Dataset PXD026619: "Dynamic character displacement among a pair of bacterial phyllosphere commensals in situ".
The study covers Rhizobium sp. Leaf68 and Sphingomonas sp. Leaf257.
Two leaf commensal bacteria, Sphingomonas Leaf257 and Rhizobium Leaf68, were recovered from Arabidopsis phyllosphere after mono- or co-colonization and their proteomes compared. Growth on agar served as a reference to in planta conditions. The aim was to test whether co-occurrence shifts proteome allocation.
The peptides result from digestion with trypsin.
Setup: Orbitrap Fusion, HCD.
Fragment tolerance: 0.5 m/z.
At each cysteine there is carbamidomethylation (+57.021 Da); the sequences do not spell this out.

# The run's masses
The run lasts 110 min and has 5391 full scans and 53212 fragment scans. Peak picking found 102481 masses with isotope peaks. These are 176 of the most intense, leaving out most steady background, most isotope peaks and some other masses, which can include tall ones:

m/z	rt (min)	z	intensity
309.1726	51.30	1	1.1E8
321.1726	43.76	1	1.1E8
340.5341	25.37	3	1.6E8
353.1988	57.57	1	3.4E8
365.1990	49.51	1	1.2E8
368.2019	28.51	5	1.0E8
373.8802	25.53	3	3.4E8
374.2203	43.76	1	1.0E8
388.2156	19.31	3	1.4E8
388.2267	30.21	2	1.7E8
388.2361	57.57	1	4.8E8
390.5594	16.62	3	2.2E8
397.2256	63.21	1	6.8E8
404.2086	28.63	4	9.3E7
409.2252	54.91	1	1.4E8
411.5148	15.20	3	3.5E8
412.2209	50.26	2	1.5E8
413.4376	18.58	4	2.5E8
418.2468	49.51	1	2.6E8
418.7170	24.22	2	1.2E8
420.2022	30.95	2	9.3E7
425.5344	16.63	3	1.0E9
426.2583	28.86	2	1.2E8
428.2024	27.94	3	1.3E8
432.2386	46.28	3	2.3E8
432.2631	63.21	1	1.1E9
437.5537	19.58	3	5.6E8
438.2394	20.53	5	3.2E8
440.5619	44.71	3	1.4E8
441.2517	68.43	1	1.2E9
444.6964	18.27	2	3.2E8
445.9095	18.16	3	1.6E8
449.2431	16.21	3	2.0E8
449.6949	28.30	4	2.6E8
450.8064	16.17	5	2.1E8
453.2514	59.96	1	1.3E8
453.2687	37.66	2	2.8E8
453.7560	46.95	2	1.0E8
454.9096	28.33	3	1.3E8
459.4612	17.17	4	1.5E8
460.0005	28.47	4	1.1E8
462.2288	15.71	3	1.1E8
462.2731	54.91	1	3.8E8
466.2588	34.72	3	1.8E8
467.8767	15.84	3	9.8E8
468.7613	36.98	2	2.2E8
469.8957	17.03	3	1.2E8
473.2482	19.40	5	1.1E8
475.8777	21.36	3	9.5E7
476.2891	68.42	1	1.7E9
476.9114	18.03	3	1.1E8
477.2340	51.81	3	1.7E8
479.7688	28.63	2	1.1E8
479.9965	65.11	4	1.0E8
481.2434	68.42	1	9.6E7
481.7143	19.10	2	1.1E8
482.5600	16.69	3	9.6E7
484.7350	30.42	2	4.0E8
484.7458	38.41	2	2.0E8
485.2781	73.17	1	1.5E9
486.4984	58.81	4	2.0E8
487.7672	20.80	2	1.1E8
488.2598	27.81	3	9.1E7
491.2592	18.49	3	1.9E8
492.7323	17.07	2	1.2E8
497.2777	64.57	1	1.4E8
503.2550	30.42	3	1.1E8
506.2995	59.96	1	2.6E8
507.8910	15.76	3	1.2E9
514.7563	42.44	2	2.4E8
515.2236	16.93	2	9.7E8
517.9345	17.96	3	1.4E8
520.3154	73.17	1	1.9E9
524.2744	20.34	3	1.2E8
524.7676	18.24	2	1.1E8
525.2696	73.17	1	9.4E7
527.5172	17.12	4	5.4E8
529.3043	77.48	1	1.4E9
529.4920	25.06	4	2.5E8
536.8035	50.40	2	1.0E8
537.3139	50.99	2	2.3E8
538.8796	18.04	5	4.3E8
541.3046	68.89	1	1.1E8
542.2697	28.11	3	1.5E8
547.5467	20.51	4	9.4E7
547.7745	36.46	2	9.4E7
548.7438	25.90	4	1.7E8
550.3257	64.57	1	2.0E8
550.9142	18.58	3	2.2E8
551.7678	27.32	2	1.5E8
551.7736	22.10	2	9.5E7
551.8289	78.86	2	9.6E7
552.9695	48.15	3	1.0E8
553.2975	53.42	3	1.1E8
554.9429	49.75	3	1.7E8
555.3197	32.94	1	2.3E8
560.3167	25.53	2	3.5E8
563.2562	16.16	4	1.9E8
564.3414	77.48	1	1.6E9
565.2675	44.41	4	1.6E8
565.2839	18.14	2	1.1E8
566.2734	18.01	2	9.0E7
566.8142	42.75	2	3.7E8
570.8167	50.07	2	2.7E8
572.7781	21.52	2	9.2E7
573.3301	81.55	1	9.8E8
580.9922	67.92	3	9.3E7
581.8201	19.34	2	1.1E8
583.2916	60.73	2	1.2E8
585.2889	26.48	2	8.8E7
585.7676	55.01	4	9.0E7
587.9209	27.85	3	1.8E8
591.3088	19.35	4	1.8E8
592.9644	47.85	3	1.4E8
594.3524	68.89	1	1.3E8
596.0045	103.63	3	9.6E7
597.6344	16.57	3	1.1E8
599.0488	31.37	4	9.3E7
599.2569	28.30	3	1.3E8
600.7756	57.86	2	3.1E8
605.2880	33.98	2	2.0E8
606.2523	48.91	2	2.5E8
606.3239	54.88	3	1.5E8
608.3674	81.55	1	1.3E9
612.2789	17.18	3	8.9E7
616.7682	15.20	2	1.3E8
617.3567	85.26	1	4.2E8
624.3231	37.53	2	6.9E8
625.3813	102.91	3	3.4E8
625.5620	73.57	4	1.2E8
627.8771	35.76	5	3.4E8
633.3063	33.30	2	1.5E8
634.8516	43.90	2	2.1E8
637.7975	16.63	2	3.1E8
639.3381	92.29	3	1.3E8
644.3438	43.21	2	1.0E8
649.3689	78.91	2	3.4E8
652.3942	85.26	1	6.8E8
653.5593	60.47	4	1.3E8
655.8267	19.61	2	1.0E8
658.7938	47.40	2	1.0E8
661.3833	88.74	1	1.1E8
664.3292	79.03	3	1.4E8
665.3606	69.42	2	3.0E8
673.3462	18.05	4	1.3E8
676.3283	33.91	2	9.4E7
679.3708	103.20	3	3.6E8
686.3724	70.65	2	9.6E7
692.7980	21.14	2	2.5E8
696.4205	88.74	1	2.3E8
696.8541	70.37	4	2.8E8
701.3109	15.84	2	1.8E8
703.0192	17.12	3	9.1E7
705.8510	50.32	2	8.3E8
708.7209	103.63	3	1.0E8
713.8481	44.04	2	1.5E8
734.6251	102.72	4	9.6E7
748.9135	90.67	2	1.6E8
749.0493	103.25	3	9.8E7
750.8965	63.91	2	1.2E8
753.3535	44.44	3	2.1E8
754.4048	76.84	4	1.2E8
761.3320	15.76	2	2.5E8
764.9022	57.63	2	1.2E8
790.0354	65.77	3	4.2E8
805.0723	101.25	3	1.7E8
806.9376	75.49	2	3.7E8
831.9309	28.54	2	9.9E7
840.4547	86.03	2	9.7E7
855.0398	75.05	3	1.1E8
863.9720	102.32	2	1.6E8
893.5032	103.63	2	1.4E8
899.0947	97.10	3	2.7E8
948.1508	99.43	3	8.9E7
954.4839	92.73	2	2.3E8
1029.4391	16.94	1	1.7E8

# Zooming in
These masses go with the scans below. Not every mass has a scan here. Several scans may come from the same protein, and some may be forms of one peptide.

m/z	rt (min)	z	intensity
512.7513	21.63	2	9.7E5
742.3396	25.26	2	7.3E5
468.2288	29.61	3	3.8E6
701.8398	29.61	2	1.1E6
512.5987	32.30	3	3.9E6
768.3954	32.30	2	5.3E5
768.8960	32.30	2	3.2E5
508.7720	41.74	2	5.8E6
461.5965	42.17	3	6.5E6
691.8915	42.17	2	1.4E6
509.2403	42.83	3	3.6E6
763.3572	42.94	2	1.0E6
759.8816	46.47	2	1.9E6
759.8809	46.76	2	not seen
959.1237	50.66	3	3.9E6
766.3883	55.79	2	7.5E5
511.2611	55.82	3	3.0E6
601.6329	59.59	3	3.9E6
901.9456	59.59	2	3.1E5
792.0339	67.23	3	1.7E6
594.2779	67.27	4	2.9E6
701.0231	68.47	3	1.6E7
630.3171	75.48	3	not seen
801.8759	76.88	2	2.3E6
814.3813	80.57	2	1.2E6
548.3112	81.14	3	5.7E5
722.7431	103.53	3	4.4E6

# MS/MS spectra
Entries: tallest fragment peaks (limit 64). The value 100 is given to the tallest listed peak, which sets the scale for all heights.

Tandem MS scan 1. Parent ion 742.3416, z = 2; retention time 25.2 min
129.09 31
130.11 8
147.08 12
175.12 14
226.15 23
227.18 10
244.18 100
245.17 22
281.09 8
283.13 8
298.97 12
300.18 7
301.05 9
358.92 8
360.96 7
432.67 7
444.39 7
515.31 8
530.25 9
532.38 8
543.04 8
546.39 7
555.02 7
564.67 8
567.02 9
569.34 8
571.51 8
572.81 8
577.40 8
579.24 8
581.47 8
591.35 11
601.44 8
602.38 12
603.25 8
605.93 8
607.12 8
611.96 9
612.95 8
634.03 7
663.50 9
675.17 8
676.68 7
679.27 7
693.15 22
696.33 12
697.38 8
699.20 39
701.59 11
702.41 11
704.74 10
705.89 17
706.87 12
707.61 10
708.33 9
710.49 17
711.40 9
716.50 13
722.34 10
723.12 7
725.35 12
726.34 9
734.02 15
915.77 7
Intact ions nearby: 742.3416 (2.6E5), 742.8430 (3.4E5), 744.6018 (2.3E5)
Possible identities:
1. KDSLYCDAATDPK, high, 99%
Protein: Isoleucine--tRNA ligase (ileS, A0A147HRU5, Sphingomonas sanguinis)
Matched peaks:
129.09  y1-H2O
147.08  y1
226.15  b2-H2O or y2-H2O
244.18  y2 or b2
444.39  b4
577.40  y10^2
579.24  a5
602.38  y6
607.12  b5

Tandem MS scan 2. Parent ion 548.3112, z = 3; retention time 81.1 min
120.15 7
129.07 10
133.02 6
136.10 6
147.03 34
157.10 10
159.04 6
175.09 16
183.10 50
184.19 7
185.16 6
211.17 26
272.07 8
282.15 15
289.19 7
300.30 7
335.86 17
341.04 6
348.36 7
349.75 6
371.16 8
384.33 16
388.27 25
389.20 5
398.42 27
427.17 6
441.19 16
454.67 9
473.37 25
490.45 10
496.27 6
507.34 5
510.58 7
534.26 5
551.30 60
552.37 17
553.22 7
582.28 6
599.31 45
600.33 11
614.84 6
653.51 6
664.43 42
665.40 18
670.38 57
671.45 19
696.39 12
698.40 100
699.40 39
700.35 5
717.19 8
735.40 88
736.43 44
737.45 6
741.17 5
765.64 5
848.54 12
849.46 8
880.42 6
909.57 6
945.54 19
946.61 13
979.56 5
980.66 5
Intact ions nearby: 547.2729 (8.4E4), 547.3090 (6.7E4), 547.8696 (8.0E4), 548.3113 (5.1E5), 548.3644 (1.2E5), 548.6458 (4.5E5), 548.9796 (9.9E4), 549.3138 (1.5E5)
Possible identities:
1. QRAWGVPIALYVNR, high, 99%
Protein: Isoleucine--tRNA ligase (ileS, A0A147HRU5, Sphingomonas sanguinis)
Matched peaks:
136.10  immonium Y
157.10  y1-H2O
159.04  immonium W
175.09  y1
272.07  y2-NH3 or b4^2
289.19  y2
300.30  b5^2
349.75  b6^2
371.16  y3-NH3
388.27  y3
398.42  b7^2
454.67  b8^2
473.37  y8^2
490.45  b9^2
534.26  y4-NH3
551.30  y4
552.37  y4 13C
582.28  b5-NH3
599.31  b5
600.33  b5 13C
664.43  y5
665.40  y5 13C
670.38  a6
698.40  b6
699.40  b6 13C
735.40  y6
736.43  y6 13C
848.54  y7
849.46  y7 13C
945.54  y8
946.61  y8 13C
979.56  b9

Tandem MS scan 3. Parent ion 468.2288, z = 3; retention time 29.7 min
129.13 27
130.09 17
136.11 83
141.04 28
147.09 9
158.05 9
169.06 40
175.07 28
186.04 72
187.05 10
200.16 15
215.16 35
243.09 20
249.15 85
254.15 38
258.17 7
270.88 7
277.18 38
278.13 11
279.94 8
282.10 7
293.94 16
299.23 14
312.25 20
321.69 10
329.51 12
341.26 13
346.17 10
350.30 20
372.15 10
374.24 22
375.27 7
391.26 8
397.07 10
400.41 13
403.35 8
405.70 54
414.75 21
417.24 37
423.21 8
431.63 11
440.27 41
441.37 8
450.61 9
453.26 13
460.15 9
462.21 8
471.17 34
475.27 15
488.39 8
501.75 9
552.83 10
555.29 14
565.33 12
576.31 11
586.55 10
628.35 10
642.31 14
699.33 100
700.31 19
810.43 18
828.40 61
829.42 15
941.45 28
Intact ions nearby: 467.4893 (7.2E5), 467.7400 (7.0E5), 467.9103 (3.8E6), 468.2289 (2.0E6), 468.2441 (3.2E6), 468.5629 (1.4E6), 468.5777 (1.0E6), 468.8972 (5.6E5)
Possible identities:
1. ANLYLEGSDQHR, high, 99%
Protein: Isoleucine--tRNA ligase (ileS, A0A147HRU5, Sphingomonas sanguinis)
Matched peaks:
136.11  immonium Y
158.05  a2 or y1-NH3
169.06  b2-NH3
175.07  y1
186.04  b2
277.18  y7^3
282.10  b3-NH3
299.23  b3
312.25  y2
321.69  y5^2
350.30  y6^2
414.75  y7^2
423.21  y3-NH3
440.27  y3
441.37  y3 13C
462.21  b4
471.17  y8^2
552.83  y9^2
555.29  y4
642.31  y5
699.33  y6
700.31  y6 13C
828.40  y7
829.42  y7 13C
941.45  y8

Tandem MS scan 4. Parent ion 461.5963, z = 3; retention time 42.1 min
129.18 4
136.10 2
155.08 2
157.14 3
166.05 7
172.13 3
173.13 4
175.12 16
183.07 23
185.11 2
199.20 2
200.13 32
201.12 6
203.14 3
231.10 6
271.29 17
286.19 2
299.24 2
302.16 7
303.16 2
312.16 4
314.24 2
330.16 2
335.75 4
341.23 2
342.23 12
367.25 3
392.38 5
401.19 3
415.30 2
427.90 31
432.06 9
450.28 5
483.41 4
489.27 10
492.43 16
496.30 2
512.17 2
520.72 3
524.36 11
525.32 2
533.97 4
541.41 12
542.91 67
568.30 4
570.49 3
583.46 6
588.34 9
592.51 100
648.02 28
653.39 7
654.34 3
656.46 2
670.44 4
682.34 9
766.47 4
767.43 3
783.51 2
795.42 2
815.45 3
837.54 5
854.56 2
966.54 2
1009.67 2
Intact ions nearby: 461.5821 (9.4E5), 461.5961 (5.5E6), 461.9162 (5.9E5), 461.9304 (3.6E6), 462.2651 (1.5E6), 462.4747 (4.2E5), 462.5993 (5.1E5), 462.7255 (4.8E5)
Possible identities:
1. AQVTEAIEPLRR, high, 99%
Protein: Isoleucine--tRNA ligase (ileS, A0A147HRU5, Sphingomonas sanguinis)
Matched peaks:
172.13  a2
175.12  y1
183.07  b2-NH3
200.13  b2
271.29  a3 or y4^2
299.24  b3
314.24  y2-NH3
392.38  y6^2
427.90  y7^2
432.06  y11-H2O^3
492.43  y8^2
524.36  y4-NH3
525.32  y4-NH3 13C
541.41  y4
542.91  y9^2
592.51  y10^2
653.39  y5-NH3
654.34  y5-NH3 13C
656.46  y11^2
670.44  y5
783.51  y6
854.56  y7

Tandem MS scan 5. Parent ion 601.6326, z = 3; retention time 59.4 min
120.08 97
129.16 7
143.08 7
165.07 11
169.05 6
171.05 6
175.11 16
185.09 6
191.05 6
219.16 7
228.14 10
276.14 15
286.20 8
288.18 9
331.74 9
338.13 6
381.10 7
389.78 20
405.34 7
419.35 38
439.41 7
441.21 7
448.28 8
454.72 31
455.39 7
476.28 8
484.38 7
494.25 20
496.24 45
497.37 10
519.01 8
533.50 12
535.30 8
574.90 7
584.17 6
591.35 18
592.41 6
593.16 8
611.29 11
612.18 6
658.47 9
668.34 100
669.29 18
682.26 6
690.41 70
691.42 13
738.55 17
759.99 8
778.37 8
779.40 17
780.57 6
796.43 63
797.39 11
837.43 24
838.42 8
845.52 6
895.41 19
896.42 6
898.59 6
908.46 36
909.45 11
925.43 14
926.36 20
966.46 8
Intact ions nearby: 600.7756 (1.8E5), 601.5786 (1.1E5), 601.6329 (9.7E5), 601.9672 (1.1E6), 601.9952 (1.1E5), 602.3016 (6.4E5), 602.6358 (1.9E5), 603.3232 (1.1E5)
Possible identities:
1. AHGIDPVFAVQGDGTYR, high, 99%
Protein: Isoleucine--tRNA ligase (ileS, A0A147HRU5, Sphingomonas sanguinis)
Matched peaks:
120.08  immonium F
175.11  y1
191.05  b2-H2O
338.13  y2
419.35  b8^2
448.28  y8^2
454.72  b9^2
476.28  b5-H2O
494.25  b5
496.24  y4
497.37  y4 13C
591.35  b6
592.41  b6 13C
611.29  y5
668.34  y6
669.29  y6 13C
690.41  b7
691.42  b7 13C
778.37  y7-H2O
779.40  y7-NH3
780.57  y7-NH3 13C
796.43  y7
797.39  y7 13C
837.43  b8
838.42  b8 13C
895.41  y8
896.42  y8 13C
908.46  b9
909.45  b9 13C
966.46  y9

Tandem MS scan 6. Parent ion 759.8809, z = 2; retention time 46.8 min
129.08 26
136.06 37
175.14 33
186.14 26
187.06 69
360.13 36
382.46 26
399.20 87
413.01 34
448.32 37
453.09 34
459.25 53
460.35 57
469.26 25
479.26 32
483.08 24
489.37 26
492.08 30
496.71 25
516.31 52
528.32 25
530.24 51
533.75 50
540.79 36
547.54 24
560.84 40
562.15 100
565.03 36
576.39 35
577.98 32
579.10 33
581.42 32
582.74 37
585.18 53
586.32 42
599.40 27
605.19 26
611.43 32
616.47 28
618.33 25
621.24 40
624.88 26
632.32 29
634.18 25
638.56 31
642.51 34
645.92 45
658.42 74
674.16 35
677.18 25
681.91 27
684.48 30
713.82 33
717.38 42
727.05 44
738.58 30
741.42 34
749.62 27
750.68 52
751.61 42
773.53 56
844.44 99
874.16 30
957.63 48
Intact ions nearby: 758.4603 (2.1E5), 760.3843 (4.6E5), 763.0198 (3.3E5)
Possible identities:
1. [Gln->pyro-Glu]-QTGEYLADKAVNAR, high, 99%
Protein: Isoleucine--tRNA ligase (ileS, A0A147HRU5, Sphingomonas sanguinis)
Matched peaks:
136.06  immonium Y
175.14  y1
360.13  y3
399.20  b4
459.25  y4
479.26  y9^2
530.24  y5
560.84  y10^2
562.15  b5
616.47  y11-H2O^2
658.42  y6
750.68  prec-H2O^2
773.53  y7
844.44  y8
957.63  y9

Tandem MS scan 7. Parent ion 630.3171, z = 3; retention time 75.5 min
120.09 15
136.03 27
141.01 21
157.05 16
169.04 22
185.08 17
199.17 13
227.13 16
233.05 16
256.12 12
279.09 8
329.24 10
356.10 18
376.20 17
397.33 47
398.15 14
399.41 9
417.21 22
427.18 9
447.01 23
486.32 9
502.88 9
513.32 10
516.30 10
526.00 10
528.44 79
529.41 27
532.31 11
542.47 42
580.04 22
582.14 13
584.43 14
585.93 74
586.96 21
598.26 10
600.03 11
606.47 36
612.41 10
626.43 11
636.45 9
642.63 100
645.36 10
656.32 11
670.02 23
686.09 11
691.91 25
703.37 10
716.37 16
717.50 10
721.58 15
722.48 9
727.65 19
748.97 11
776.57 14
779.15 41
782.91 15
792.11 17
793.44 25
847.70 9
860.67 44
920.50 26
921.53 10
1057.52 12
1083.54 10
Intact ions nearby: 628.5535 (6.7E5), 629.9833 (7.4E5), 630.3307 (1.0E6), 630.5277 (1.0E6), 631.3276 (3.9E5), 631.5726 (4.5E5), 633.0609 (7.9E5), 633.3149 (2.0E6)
Possible identities:
1. APYDAVLTHGFALDGQGR picked at isotope +1, high, 99%
Protein: Isoleucine--tRNA ligase (ileS, A0A147HRU5, Sphingomonas sanguinis)
Matched peaks:
120.09  immonium F
136.03  immonium Y
141.01  a2
157.05  y1-H2O
169.04  b2
417.21  y4
447.01  b4
513.32  b10^2
532.31  y5
580.04  y11^2
606.47  y17^3
636.45  y12^2
645.36  y6
670.02  b13-H2O^2
686.09  y13^2
716.37  y7
717.50  y7 13C
721.58  y14^2
779.15  y15^2
860.67  y16^2
920.50  y9
921.53  y9 13C
1057.52  y10

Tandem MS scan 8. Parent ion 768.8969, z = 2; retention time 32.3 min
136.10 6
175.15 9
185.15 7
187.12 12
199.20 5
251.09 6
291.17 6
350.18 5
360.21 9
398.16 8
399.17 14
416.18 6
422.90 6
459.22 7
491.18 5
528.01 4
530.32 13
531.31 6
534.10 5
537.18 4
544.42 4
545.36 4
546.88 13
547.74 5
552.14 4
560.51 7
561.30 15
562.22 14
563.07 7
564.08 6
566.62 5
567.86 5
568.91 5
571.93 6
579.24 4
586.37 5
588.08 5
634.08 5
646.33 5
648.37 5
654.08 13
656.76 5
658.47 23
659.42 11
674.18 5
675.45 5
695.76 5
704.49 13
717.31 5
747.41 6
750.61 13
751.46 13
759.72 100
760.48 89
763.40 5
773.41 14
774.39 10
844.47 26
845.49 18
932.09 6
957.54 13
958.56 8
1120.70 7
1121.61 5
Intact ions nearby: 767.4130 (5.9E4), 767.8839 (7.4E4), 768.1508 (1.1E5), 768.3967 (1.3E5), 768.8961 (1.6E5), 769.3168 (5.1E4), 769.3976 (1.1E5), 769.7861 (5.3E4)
Possible identities:
1. QTGEYLADKAVNAR picked at isotope +1, high, 99%
Protein: Isoleucine--tRNA ligase (ileS, A0A147HRU5, Sphingomonas sanguinis)
Matched peaks:
136.10  immonium Y
175.15  y1
360.21  y3
398.16  b4-H2O
399.17  b4-NH3
416.18  b4
422.90  y8^2
459.22  y4
530.32  y5
531.31  y5 13C
561.30  b5-H2O or y10^2
579.24  b5
654.08  y12^2
658.47  y6
659.42  y6 13C
675.45  b6-NH3
704.49  y13^2
759.72  prec-H2O^2
763.40  b7
773.41  y7
844.47  y8
957.54  y9
958.56  y9 13C
1120.70  y10
1121.61  y10 13C

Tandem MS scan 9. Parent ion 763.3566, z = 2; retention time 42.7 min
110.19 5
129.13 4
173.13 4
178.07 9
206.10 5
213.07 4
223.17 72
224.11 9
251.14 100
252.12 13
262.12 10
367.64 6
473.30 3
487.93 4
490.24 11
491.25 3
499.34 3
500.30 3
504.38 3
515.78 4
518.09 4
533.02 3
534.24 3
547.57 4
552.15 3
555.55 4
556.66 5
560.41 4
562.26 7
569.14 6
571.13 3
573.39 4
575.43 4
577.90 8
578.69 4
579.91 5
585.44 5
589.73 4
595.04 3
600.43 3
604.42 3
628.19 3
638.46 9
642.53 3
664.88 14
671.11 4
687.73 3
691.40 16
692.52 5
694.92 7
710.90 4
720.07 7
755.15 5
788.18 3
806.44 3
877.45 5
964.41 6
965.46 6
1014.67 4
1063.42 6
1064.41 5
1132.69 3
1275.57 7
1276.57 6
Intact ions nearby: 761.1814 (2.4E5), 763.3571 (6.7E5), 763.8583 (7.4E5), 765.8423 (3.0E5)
Possible identities:
1. HLPDVSADGELCGR, high, 99%
Protein: Isoleucine--tRNA ligase (ileS, A0A147HRU5, Sphingomonas sanguinis)
Matched peaks:
223.17  a2
251.14  b2
562.26  b5
589.73  y11^2
638.46  y12^2
691.40  y6
692.52  y6 13C
694.92  y13^2
806.44  y7
877.45  y8
964.41  y9
1063.42  y10
1064.41  y10 13C
1275.57  y12

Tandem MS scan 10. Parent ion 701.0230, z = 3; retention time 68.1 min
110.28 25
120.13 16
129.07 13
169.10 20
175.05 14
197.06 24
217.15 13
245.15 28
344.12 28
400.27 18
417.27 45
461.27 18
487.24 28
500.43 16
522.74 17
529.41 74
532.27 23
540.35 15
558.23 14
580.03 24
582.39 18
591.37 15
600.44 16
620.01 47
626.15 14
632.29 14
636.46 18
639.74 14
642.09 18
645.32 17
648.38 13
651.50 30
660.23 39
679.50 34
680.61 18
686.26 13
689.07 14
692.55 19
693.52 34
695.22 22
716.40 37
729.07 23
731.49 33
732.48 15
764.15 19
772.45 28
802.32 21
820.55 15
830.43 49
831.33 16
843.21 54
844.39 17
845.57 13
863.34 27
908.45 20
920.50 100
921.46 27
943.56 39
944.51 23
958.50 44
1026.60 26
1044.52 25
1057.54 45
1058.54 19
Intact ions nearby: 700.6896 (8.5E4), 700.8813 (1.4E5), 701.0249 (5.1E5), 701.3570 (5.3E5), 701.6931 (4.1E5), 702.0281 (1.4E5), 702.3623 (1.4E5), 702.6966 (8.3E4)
Possible identities:
1. GRAPYDAVLTHGFALDGQGR, high, 99%
Protein: Isoleucine--tRNA ligase (ileS, A0A147HRU5, Sphingomonas sanguinis)
Matched peaks:
120.13  immonium F
175.05  y1
417.27  y4
522.74  b10^2
529.41  y10^2
532.27  y5
580.03  y11^2
582.39  b11-H2O^2
591.37  b11^2
620.01  b12^2
636.46  y12^2
645.32  y6
660.23  b6
693.52  b13^2
695.22  prec-H2O^3
716.40  y7
729.07  b14^2
731.49  b7
732.48  b7 13C
830.43  b8
831.33  b8 13C
843.21  b16^2
863.34  y8
920.50  y9
921.46  y9 13C
943.56  b9
1026.60  b10-H2O
1044.52  b10
1057.54  y10
1058.54  y10 13C

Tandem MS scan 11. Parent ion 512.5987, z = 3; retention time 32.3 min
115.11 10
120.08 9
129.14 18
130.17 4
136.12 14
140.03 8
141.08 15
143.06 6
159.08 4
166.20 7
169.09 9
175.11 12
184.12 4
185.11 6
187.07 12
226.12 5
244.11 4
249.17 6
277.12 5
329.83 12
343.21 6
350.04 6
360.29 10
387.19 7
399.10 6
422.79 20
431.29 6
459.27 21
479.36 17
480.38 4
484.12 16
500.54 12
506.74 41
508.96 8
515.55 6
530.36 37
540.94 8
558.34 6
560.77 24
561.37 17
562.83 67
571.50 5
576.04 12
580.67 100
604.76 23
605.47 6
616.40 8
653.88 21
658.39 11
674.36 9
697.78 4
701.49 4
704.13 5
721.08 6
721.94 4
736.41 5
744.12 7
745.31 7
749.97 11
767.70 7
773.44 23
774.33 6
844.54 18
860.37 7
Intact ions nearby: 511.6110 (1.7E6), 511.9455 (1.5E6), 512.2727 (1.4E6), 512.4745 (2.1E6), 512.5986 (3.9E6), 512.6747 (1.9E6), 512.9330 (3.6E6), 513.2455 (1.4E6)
Relative to scan 6, this peptide measures about 17.03 Da heavier. The peaks in common include scan 6's y3, y4, y5, y6, y7, y8, y9^2 and y10^2.
Possible identities:
1. QTGEYLADKAVNAR, high, 99%
Protein: Isoleucine--tRNA ligase (ileS, A0A147HRU5, Sphingomonas sanguinis)
Matched peaks:
136.12  immonium Y
175.11  y1
329.83  y6^2
343.21  y3-NH3
360.29  y3
387.19  y7^2
422.79  y8^2
459.27  y4
479.36  y9^2
506.74  prec-H2O^3
530.36  y5
560.77  y10^2
653.88  y12^2
658.39  y6
674.36  b6-H2O
773.44  y7
774.33  y7 13C
844.54  y8
860.37  b8-H2O

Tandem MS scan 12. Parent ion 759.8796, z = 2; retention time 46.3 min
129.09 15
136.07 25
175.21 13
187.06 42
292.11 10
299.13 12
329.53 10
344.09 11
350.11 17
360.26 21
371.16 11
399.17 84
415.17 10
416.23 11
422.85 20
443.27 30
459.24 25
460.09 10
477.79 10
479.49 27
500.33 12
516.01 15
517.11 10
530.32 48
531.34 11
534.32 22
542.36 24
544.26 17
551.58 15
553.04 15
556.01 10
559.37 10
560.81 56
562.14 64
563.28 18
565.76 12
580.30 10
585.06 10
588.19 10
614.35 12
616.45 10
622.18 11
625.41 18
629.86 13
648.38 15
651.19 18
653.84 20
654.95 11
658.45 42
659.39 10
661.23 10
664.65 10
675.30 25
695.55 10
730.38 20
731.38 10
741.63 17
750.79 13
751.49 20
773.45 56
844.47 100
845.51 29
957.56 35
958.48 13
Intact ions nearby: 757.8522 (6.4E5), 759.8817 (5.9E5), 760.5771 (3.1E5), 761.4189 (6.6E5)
Same precursor as scan 6 and at about the same time. The peaks in common include scan 6's y4, y5, y6, y7, y8, y9, y9^2 and y10^2.
Possible identities:
1. [Gln->pyro-Glu]-QTGEYLADKAVNAR, high, 99%
Protein: Isoleucine--tRNA ligase (ileS, A0A147HRU5, Sphingomonas sanguinis)
Matched peaks:
136.07  immonium Y
175.21  y1
360.26  y3
371.16  a4
399.17  b4
422.85  y8^2
459.24  y4
460.09  y4 13C
479.49  y9^2
530.32  y5
531.34  y5 13C
534.32  a5
544.26  b5-H2O
560.81  y10^2
562.14  b5
563.28  b5 13C
625.41  y11^2
653.84  y12^2
658.45  y6
659.39  y6 13C
675.30  b6
773.45  y7
844.47  y8
845.51  y8 13C
957.56  y9
958.48  y9 13C

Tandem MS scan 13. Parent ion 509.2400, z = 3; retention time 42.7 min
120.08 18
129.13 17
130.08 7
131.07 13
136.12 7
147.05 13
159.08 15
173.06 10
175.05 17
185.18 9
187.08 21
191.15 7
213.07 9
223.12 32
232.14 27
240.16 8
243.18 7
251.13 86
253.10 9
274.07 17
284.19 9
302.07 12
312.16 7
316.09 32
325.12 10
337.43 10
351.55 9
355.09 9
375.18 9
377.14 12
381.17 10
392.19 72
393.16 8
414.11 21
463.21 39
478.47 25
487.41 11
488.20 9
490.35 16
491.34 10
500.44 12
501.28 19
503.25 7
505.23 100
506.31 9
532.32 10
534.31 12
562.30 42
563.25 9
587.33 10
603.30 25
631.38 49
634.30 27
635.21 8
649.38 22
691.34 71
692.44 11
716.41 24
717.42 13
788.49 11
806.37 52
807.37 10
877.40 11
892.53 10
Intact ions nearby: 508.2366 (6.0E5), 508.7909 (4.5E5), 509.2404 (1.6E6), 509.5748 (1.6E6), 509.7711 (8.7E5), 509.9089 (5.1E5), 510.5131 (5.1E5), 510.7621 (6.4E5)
The same neutral mass as scan 9, at another charge and at about the same time. The peaks in common include that scan's b2, b5, y6, y7 and y8.
Possible identities:
1. HLPDVSADGELCGR, high, 99%
Protein: Isoleucine--tRNA ligase (ileS, A0A147HRU5, Sphingomonas sanguinis)
Matched peaks:
175.05  y1
223.12  a2
232.14  y2
251.13  b2
253.10  y4^2
375.18  y3-NH3
392.19  y3
393.16  y3 13C
463.21  b4
505.23  y4
506.31  y4 13C
532.32  y10^2
534.31  a5
562.30  b5
563.25  b5 13C
631.38  b6-H2O
634.30  y5
635.21  y5 13C
649.38  b6
691.34  y6
692.44  y6 13C
806.37  y7
807.37  y7 13C
877.40  y8
892.53  b9

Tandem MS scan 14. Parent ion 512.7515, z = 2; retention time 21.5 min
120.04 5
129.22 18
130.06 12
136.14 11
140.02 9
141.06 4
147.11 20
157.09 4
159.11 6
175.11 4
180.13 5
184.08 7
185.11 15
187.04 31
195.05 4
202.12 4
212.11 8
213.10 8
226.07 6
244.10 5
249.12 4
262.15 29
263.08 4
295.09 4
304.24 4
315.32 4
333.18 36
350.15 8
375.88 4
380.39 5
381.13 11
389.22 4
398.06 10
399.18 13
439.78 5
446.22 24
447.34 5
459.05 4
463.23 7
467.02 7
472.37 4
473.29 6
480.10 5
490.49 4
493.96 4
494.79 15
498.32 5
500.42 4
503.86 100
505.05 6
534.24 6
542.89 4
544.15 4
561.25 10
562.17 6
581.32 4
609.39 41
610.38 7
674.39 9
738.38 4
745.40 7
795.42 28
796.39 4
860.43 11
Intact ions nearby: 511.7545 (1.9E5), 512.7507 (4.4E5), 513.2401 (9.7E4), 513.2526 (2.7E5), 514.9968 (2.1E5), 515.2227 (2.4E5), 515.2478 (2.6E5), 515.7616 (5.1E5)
Relative to scan 11, this peptide measures about 511.29 Da lighter. Moved by the same mass: that scan's y6 to 147.11 (y1 here), y7 to 262.15 (y2 here), y8 to 333.18 (y3 here).
Possible identities:
1. QTGEYLADK, high, 99%
Protein: Isoleucine--tRNA ligase (ileS, A0A147HRU5, Sphingomonas sanguinis)
Matched peaks:
136.14  immonium Y
147.11  y1
202.12  a2
212.11  b2-H2O
213.10  b2-NH3
244.10  y2-H2O
262.15  y2
333.18  y3
398.06  y7^2 or b4-H2O
399.18  b4-NH3
446.22  y4
447.34  y4 13C
503.86  prec-H2O^2
561.25  b5-H2O
609.39  y5
610.38  y5 13C
674.39  b6-H2O
738.38  y6
745.40  b7-H2O
795.42  y7
796.39  y7 13C
860.43  b8-H2O

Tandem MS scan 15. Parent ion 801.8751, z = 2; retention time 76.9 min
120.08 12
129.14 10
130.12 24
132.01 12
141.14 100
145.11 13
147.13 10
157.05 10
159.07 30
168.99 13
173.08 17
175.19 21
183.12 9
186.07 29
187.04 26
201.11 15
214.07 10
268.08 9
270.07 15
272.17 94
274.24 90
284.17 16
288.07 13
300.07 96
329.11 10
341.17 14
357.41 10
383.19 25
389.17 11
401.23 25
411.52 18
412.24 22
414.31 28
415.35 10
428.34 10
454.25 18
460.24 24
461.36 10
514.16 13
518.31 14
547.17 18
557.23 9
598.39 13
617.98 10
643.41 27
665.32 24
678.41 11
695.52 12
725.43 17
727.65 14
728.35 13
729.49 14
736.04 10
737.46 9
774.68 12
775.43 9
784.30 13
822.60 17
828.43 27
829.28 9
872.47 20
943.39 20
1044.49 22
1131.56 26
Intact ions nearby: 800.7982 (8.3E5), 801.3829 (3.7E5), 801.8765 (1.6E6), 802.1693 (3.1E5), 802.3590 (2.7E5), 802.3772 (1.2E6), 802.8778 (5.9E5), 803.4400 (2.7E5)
Possible identities:
1. IWTASTDYFEDVR, high, 99%
Protein: Isoleucine--tRNA ligase (ileS, A0A147HRU5, Sphingomonas sanguinis)
Matched peaks:
120.08  immonium F
159.07  immonium W
175.19  y1
272.17  a2
274.24  y2
300.07  b2
383.19  b3-H2O
389.17  y3
401.23  b3
454.25  b4-H2O
518.31  y4
665.32  y5
828.43  y6
829.28  y6 13C
943.39  y7
1044.49  y8
1131.56  y9

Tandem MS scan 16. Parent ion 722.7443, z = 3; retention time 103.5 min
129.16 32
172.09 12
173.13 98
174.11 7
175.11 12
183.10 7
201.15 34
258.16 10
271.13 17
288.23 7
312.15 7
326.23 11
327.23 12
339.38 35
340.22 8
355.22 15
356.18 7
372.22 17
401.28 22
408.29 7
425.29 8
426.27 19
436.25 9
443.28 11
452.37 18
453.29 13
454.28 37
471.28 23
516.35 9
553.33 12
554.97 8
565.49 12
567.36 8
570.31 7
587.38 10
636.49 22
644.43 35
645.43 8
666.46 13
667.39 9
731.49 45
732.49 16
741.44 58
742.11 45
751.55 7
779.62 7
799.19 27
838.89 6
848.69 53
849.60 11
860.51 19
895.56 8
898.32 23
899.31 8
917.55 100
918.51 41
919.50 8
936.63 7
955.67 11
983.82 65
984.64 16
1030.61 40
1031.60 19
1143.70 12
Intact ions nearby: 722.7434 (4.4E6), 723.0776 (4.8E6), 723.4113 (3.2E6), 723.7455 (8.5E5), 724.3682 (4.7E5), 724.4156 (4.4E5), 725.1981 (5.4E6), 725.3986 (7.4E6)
Possible identities:
1. SLGNVVDPLKIIGESGADILR, high, 99%
Protein: Isoleucine--tRNA ligase (ileS, A0A147HRU5, Sphingomonas sanguinis)
Matched peaks:
173.13  a2
175.11  y1
183.10  b2-H2O
201.15  b2
258.16  b3
271.13  y2-NH3
288.23  y2
355.22  b4-NH3
372.22  b4
401.28  y3
443.28  a5
454.28  b5-NH3
471.28  b5
516.35  y4
553.33  b6-NH3
587.38  y5
636.49  y12^2
644.43  y6
645.43  y6 13C
731.49  y7
732.49  y7 13C
741.44  y14^2
799.19  y15^2
848.69  y16^2
860.51  y8
895.56  b9
898.32  y17^2
917.55  y9
918.51  y9 13C
983.82  y19^2
1030.61  y10
1031.60  y10 13C
1143.70  y11

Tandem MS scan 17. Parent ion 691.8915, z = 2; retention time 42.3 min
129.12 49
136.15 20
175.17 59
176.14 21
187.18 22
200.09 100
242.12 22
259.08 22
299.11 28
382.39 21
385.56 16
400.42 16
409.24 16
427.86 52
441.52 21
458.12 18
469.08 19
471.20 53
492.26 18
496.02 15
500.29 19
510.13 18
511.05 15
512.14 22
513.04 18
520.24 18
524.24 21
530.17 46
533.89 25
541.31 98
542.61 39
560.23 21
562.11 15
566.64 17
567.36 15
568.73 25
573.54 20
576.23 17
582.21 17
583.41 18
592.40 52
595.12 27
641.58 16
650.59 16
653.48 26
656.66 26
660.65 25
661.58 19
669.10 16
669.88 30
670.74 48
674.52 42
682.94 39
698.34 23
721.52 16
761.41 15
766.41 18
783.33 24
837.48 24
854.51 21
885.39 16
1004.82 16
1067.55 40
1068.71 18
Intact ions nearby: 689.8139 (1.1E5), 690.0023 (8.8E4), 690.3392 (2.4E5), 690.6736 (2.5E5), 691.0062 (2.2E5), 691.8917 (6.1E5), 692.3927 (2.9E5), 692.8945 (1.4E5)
The same neutral mass as scan 4, at another charge and at about the same time. Recurring here: scan 4's y1, y4, y6, y7, y7^2, y8^2, y9^2 and y10^2.
Possible identities:
1. AQVTEAIEPLRR, high, 99%
Protein: Isoleucine--tRNA ligase (ileS, A0A147HRU5, Sphingomonas sanguinis)
Matched peaks:
175.17  y1
200.09  b2
299.11  b3
400.42  b4
427.86  y7^2
492.26  y8^2
512.14  b5-NH3
524.24  y4-NH3
541.31  y4
542.61  y9^2
582.21  b6-H2O
592.40  y10^2
682.94  prec-H2O^2
766.41  y6-NH3
783.33  y6
837.48  y7-NH3
854.51  y7

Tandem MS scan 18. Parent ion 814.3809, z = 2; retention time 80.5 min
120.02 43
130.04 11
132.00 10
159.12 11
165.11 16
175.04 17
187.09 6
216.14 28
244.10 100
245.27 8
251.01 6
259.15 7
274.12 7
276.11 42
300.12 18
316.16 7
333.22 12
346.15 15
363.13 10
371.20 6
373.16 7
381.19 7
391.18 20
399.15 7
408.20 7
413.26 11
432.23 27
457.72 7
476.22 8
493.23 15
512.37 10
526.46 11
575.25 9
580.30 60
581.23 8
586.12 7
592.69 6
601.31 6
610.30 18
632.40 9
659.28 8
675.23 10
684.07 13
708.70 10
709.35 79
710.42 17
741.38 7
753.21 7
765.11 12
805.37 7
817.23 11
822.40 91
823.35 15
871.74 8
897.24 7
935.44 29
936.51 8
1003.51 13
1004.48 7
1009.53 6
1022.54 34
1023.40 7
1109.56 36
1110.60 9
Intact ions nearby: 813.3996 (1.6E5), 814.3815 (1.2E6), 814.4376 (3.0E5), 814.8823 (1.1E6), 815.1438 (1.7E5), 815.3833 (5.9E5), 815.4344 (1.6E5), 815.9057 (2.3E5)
Possible identities:
1. GWFQSSLLESCGTR, high, 99%
Protein: Isoleucine--tRNA ligase (ileS, A0A147HRU5, Sphingomonas sanguinis)
Matched peaks:
120.02  immonium F
159.12  immonium W
175.04  y1
216.14  a2
244.10  b2
259.15  y2-NH3
276.11  y2
316.16  y3-NH3
333.22  y3
363.13  a3
373.16  b3-H2O
391.18  b3
476.22  y4-NH3
493.23  y4
580.30  y5
581.23  y5 13C
610.30  y11-H2O^2
675.23  b6-H2O
709.35  y6
710.42  y6 13C
822.40  y7
823.35  y7 13C
935.44  y8
936.51  y8 13C
1022.54  y9
1023.40  y9 13C
1109.56  y10
1110.60  y10 13C

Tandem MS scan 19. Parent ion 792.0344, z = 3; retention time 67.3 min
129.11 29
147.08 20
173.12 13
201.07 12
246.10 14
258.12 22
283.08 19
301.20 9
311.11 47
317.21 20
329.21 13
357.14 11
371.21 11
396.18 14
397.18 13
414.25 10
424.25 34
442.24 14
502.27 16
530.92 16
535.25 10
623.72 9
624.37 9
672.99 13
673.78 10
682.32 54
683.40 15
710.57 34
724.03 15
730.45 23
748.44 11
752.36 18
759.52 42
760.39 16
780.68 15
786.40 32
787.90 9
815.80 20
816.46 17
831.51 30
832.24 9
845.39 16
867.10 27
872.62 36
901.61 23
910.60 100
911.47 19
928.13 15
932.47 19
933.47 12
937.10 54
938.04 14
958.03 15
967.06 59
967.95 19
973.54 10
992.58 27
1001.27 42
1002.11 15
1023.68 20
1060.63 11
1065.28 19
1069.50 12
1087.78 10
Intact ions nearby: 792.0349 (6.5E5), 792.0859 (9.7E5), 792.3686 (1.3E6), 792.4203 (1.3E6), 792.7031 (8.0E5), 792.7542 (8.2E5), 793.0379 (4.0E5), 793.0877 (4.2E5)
Possible identities:
1. EAGALLSASDDFQHSYPHSWR, high, 99%
Protein: Isoleucine--tRNA ligase (ileS, A0A147HRU5, Sphingomonas sanguinis)
Matched peaks:
173.12  a2
201.07  b2
258.12  b3
301.20  a4
311.11  b4-H2O
329.21  b4
424.25  b5-H2O
442.24  b5
535.25  y8^2
624.37  b7-H2O
672.99  y10^2
682.32  y5
683.40  y5 13C
730.45  y11^2
786.40  prec-H2O^3
787.90  y12^2
831.51  y13^2
845.39  y6
867.10  y14^2
910.60  y15^2
932.47  y7
933.47  y7 13C
967.06  y16^2
1023.68  y17^2
1069.50  y8
1087.78  y19^2

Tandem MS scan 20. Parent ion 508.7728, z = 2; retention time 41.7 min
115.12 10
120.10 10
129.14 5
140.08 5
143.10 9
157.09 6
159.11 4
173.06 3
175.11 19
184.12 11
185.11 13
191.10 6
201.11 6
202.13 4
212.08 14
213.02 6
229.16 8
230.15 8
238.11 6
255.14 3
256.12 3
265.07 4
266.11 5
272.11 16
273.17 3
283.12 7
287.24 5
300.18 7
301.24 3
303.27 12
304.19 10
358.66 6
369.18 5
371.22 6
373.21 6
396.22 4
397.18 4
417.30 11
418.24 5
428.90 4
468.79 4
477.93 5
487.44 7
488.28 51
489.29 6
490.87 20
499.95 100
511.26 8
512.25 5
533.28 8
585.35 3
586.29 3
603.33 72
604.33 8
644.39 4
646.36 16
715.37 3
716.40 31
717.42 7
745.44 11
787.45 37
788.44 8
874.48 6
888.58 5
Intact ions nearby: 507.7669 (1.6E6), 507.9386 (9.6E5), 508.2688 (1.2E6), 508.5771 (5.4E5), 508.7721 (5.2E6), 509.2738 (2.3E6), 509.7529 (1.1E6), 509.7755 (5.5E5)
Possible identities:
1. QTALDAIER, high, 99%
Protein: Isoleucine--tRNA ligase (ileS, A0A147HRU5, Sphingomonas sanguinis)
Matched peaks:
157.09  y1-H2O
175.11  y1
212.08  b2-H2O
230.15  b2
283.12  b3-H2O
287.24  y2-NH3
304.19  y2
396.22  b4-H2O
417.30  y3
488.28  y4
489.29  y4 13C
499.95  prec-H2O^2
511.26  b5-H2O
585.35  y5-H2O
603.33  y5
604.33  y5 13C
716.40  y6
717.42  y6 13C
787.45  y7
788.44  y7 13C
888.58  y8

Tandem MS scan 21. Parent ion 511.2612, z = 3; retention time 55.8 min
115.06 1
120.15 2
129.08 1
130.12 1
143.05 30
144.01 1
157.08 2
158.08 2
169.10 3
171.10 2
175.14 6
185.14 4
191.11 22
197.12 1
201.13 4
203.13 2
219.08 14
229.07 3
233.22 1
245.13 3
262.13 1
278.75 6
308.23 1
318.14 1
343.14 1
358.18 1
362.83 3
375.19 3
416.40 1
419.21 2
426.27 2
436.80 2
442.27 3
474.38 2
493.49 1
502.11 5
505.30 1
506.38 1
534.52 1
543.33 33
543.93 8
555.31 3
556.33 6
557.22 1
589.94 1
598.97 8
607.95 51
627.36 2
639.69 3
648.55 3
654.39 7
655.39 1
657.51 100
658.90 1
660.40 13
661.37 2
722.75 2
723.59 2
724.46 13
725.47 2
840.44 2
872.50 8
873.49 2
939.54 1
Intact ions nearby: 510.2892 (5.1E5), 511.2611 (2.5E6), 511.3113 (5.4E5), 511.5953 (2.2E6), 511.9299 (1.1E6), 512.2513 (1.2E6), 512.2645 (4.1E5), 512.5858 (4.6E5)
Possible identities:
1. SMVEGRPDWVISR, high, 98%
Protein: Isoleucine--tRNA ligase (ileS, A0A147HRU5, Sphingomonas sanguinis)
Matched peaks:
157.08  y1-H2O
175.14  y1
191.11  a2
201.13  b2-H2O
219.08  b2
245.13  y2-NH3
375.19  y3
543.33  y9^2
598.97  y10-H2O^2
607.95  y10^2
648.55  y11-H2O^2
657.51  y11^2
660.40  y5
661.37  y5 13C
872.50  y7 or b8

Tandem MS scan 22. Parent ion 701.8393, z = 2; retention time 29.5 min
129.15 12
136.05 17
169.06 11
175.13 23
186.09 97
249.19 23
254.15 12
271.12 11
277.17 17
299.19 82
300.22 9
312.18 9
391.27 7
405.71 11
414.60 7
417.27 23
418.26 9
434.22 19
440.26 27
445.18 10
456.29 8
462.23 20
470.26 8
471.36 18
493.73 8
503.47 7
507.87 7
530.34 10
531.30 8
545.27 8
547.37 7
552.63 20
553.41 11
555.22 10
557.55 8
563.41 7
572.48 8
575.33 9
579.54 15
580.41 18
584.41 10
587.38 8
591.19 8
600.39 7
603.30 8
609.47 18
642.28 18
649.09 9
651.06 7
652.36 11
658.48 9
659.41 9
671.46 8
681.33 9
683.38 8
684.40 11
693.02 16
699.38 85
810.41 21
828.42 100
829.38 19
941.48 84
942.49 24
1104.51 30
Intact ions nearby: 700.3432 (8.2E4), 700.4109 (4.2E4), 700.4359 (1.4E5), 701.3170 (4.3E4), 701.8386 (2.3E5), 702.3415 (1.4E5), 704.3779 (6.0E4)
The same neutral mass as scan 3, at another charge and at about the same time. Recurring here: scan 3's y3, y4, y5, y6, y7, y7^2, y8 and y8^2.
Possible identities:
1. ANLYLEGSDQHR, high, 99%
Protein: Isoleucine--tRNA ligase (ileS, A0A147HRU5, Sphingomonas sanguinis)
Matched peaks:
136.05  immonium Y
169.06  b2-NH3
175.13  y1
186.09  b2
271.12  a3
299.19  b3
312.18  y2
414.60  y7^2
434.22  a4
440.26  y3
445.18  b4-NH3
462.23  b4
471.36  y8^2
547.37  a5
555.22  y4
575.33  b5
600.39  y10-H2O^2
609.47  y10^2
642.28  y5
681.33  y6-H2O
693.02  prec-H2O^2
699.38  y6
810.41  y7-H2O
828.42  y7
829.38  y7 13C
941.48  y8
942.49  y8 13C
1104.51  y9

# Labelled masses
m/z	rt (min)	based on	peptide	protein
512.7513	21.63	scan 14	QTGEYLADK	ileS
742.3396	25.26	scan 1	KDSLYCDAATDPK	ileS
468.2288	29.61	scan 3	ANLYLEGSDQHR	ileS
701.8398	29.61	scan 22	ANLYLEGSDQHR	ileS
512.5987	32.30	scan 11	QTGEYLADKAVNAR	ileS
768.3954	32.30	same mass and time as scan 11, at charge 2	QTGEYLADKAVNAR	ileS
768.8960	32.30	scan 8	QTGEYLADKAVNAR picked at isotope +1	ileS
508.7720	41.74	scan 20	QTALDAIER	ileS
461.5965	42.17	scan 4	AQVTEAIEPLRR	ileS
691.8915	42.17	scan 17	AQVTEAIEPLRR	ileS
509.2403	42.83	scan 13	HLPDVSADGELCGR	ileS
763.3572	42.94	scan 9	HLPDVSADGELCGR	ileS
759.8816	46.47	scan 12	[Gln->pyro-Glu]-QTGEYLADKAVNAR	ileS
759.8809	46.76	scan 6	[Gln->pyro-Glu]-QTGEYLADKAVNAR	ileS
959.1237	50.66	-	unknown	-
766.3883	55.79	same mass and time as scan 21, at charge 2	SMVEGRPDWVISR	ileS
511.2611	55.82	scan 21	SMVEGRPDWVISR	ileS
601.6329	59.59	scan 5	AHGIDPVFAVQGDGTYR	ileS
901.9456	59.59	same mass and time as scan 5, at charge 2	AHGIDPVFAVQGDGTYR	ileS
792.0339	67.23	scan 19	EAGALLSASDDFQHSYPHSWR	ileS
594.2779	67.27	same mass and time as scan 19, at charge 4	EAGALLSASDDFQHSYPHSWR	ileS
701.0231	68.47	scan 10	GRAPYDAVLTHGFALDGQGR	ileS
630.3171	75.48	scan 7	APYDAVLTHGFALDGQGR picked at isotope +1	ileS
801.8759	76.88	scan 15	IWTASTDYFEDVR	ileS
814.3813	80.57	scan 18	GWFQSSLLESCGTR	ileS
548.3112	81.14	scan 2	QRAWGVPIALYVNR	ileS
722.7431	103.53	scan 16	SLGNVVDPLKIIGESGADILR	ileS

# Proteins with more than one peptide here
- Scans 1, 2, 3, 4, 5, 6, 7, 8, 9, 10, 11, 12, 13, 14, 15, 16, 17, 18, 19, 20, 21 and 22: 16 peptides of Isoleucine--tRNA ligase (ileS, A0A147HRU5, Sphingomonas sanguinis). These scans cover residues 353-369, 399-419, 474-482, 496-536, 598-643, 648-681, 773-785, 856-867 and 922-935 of its 943 residues.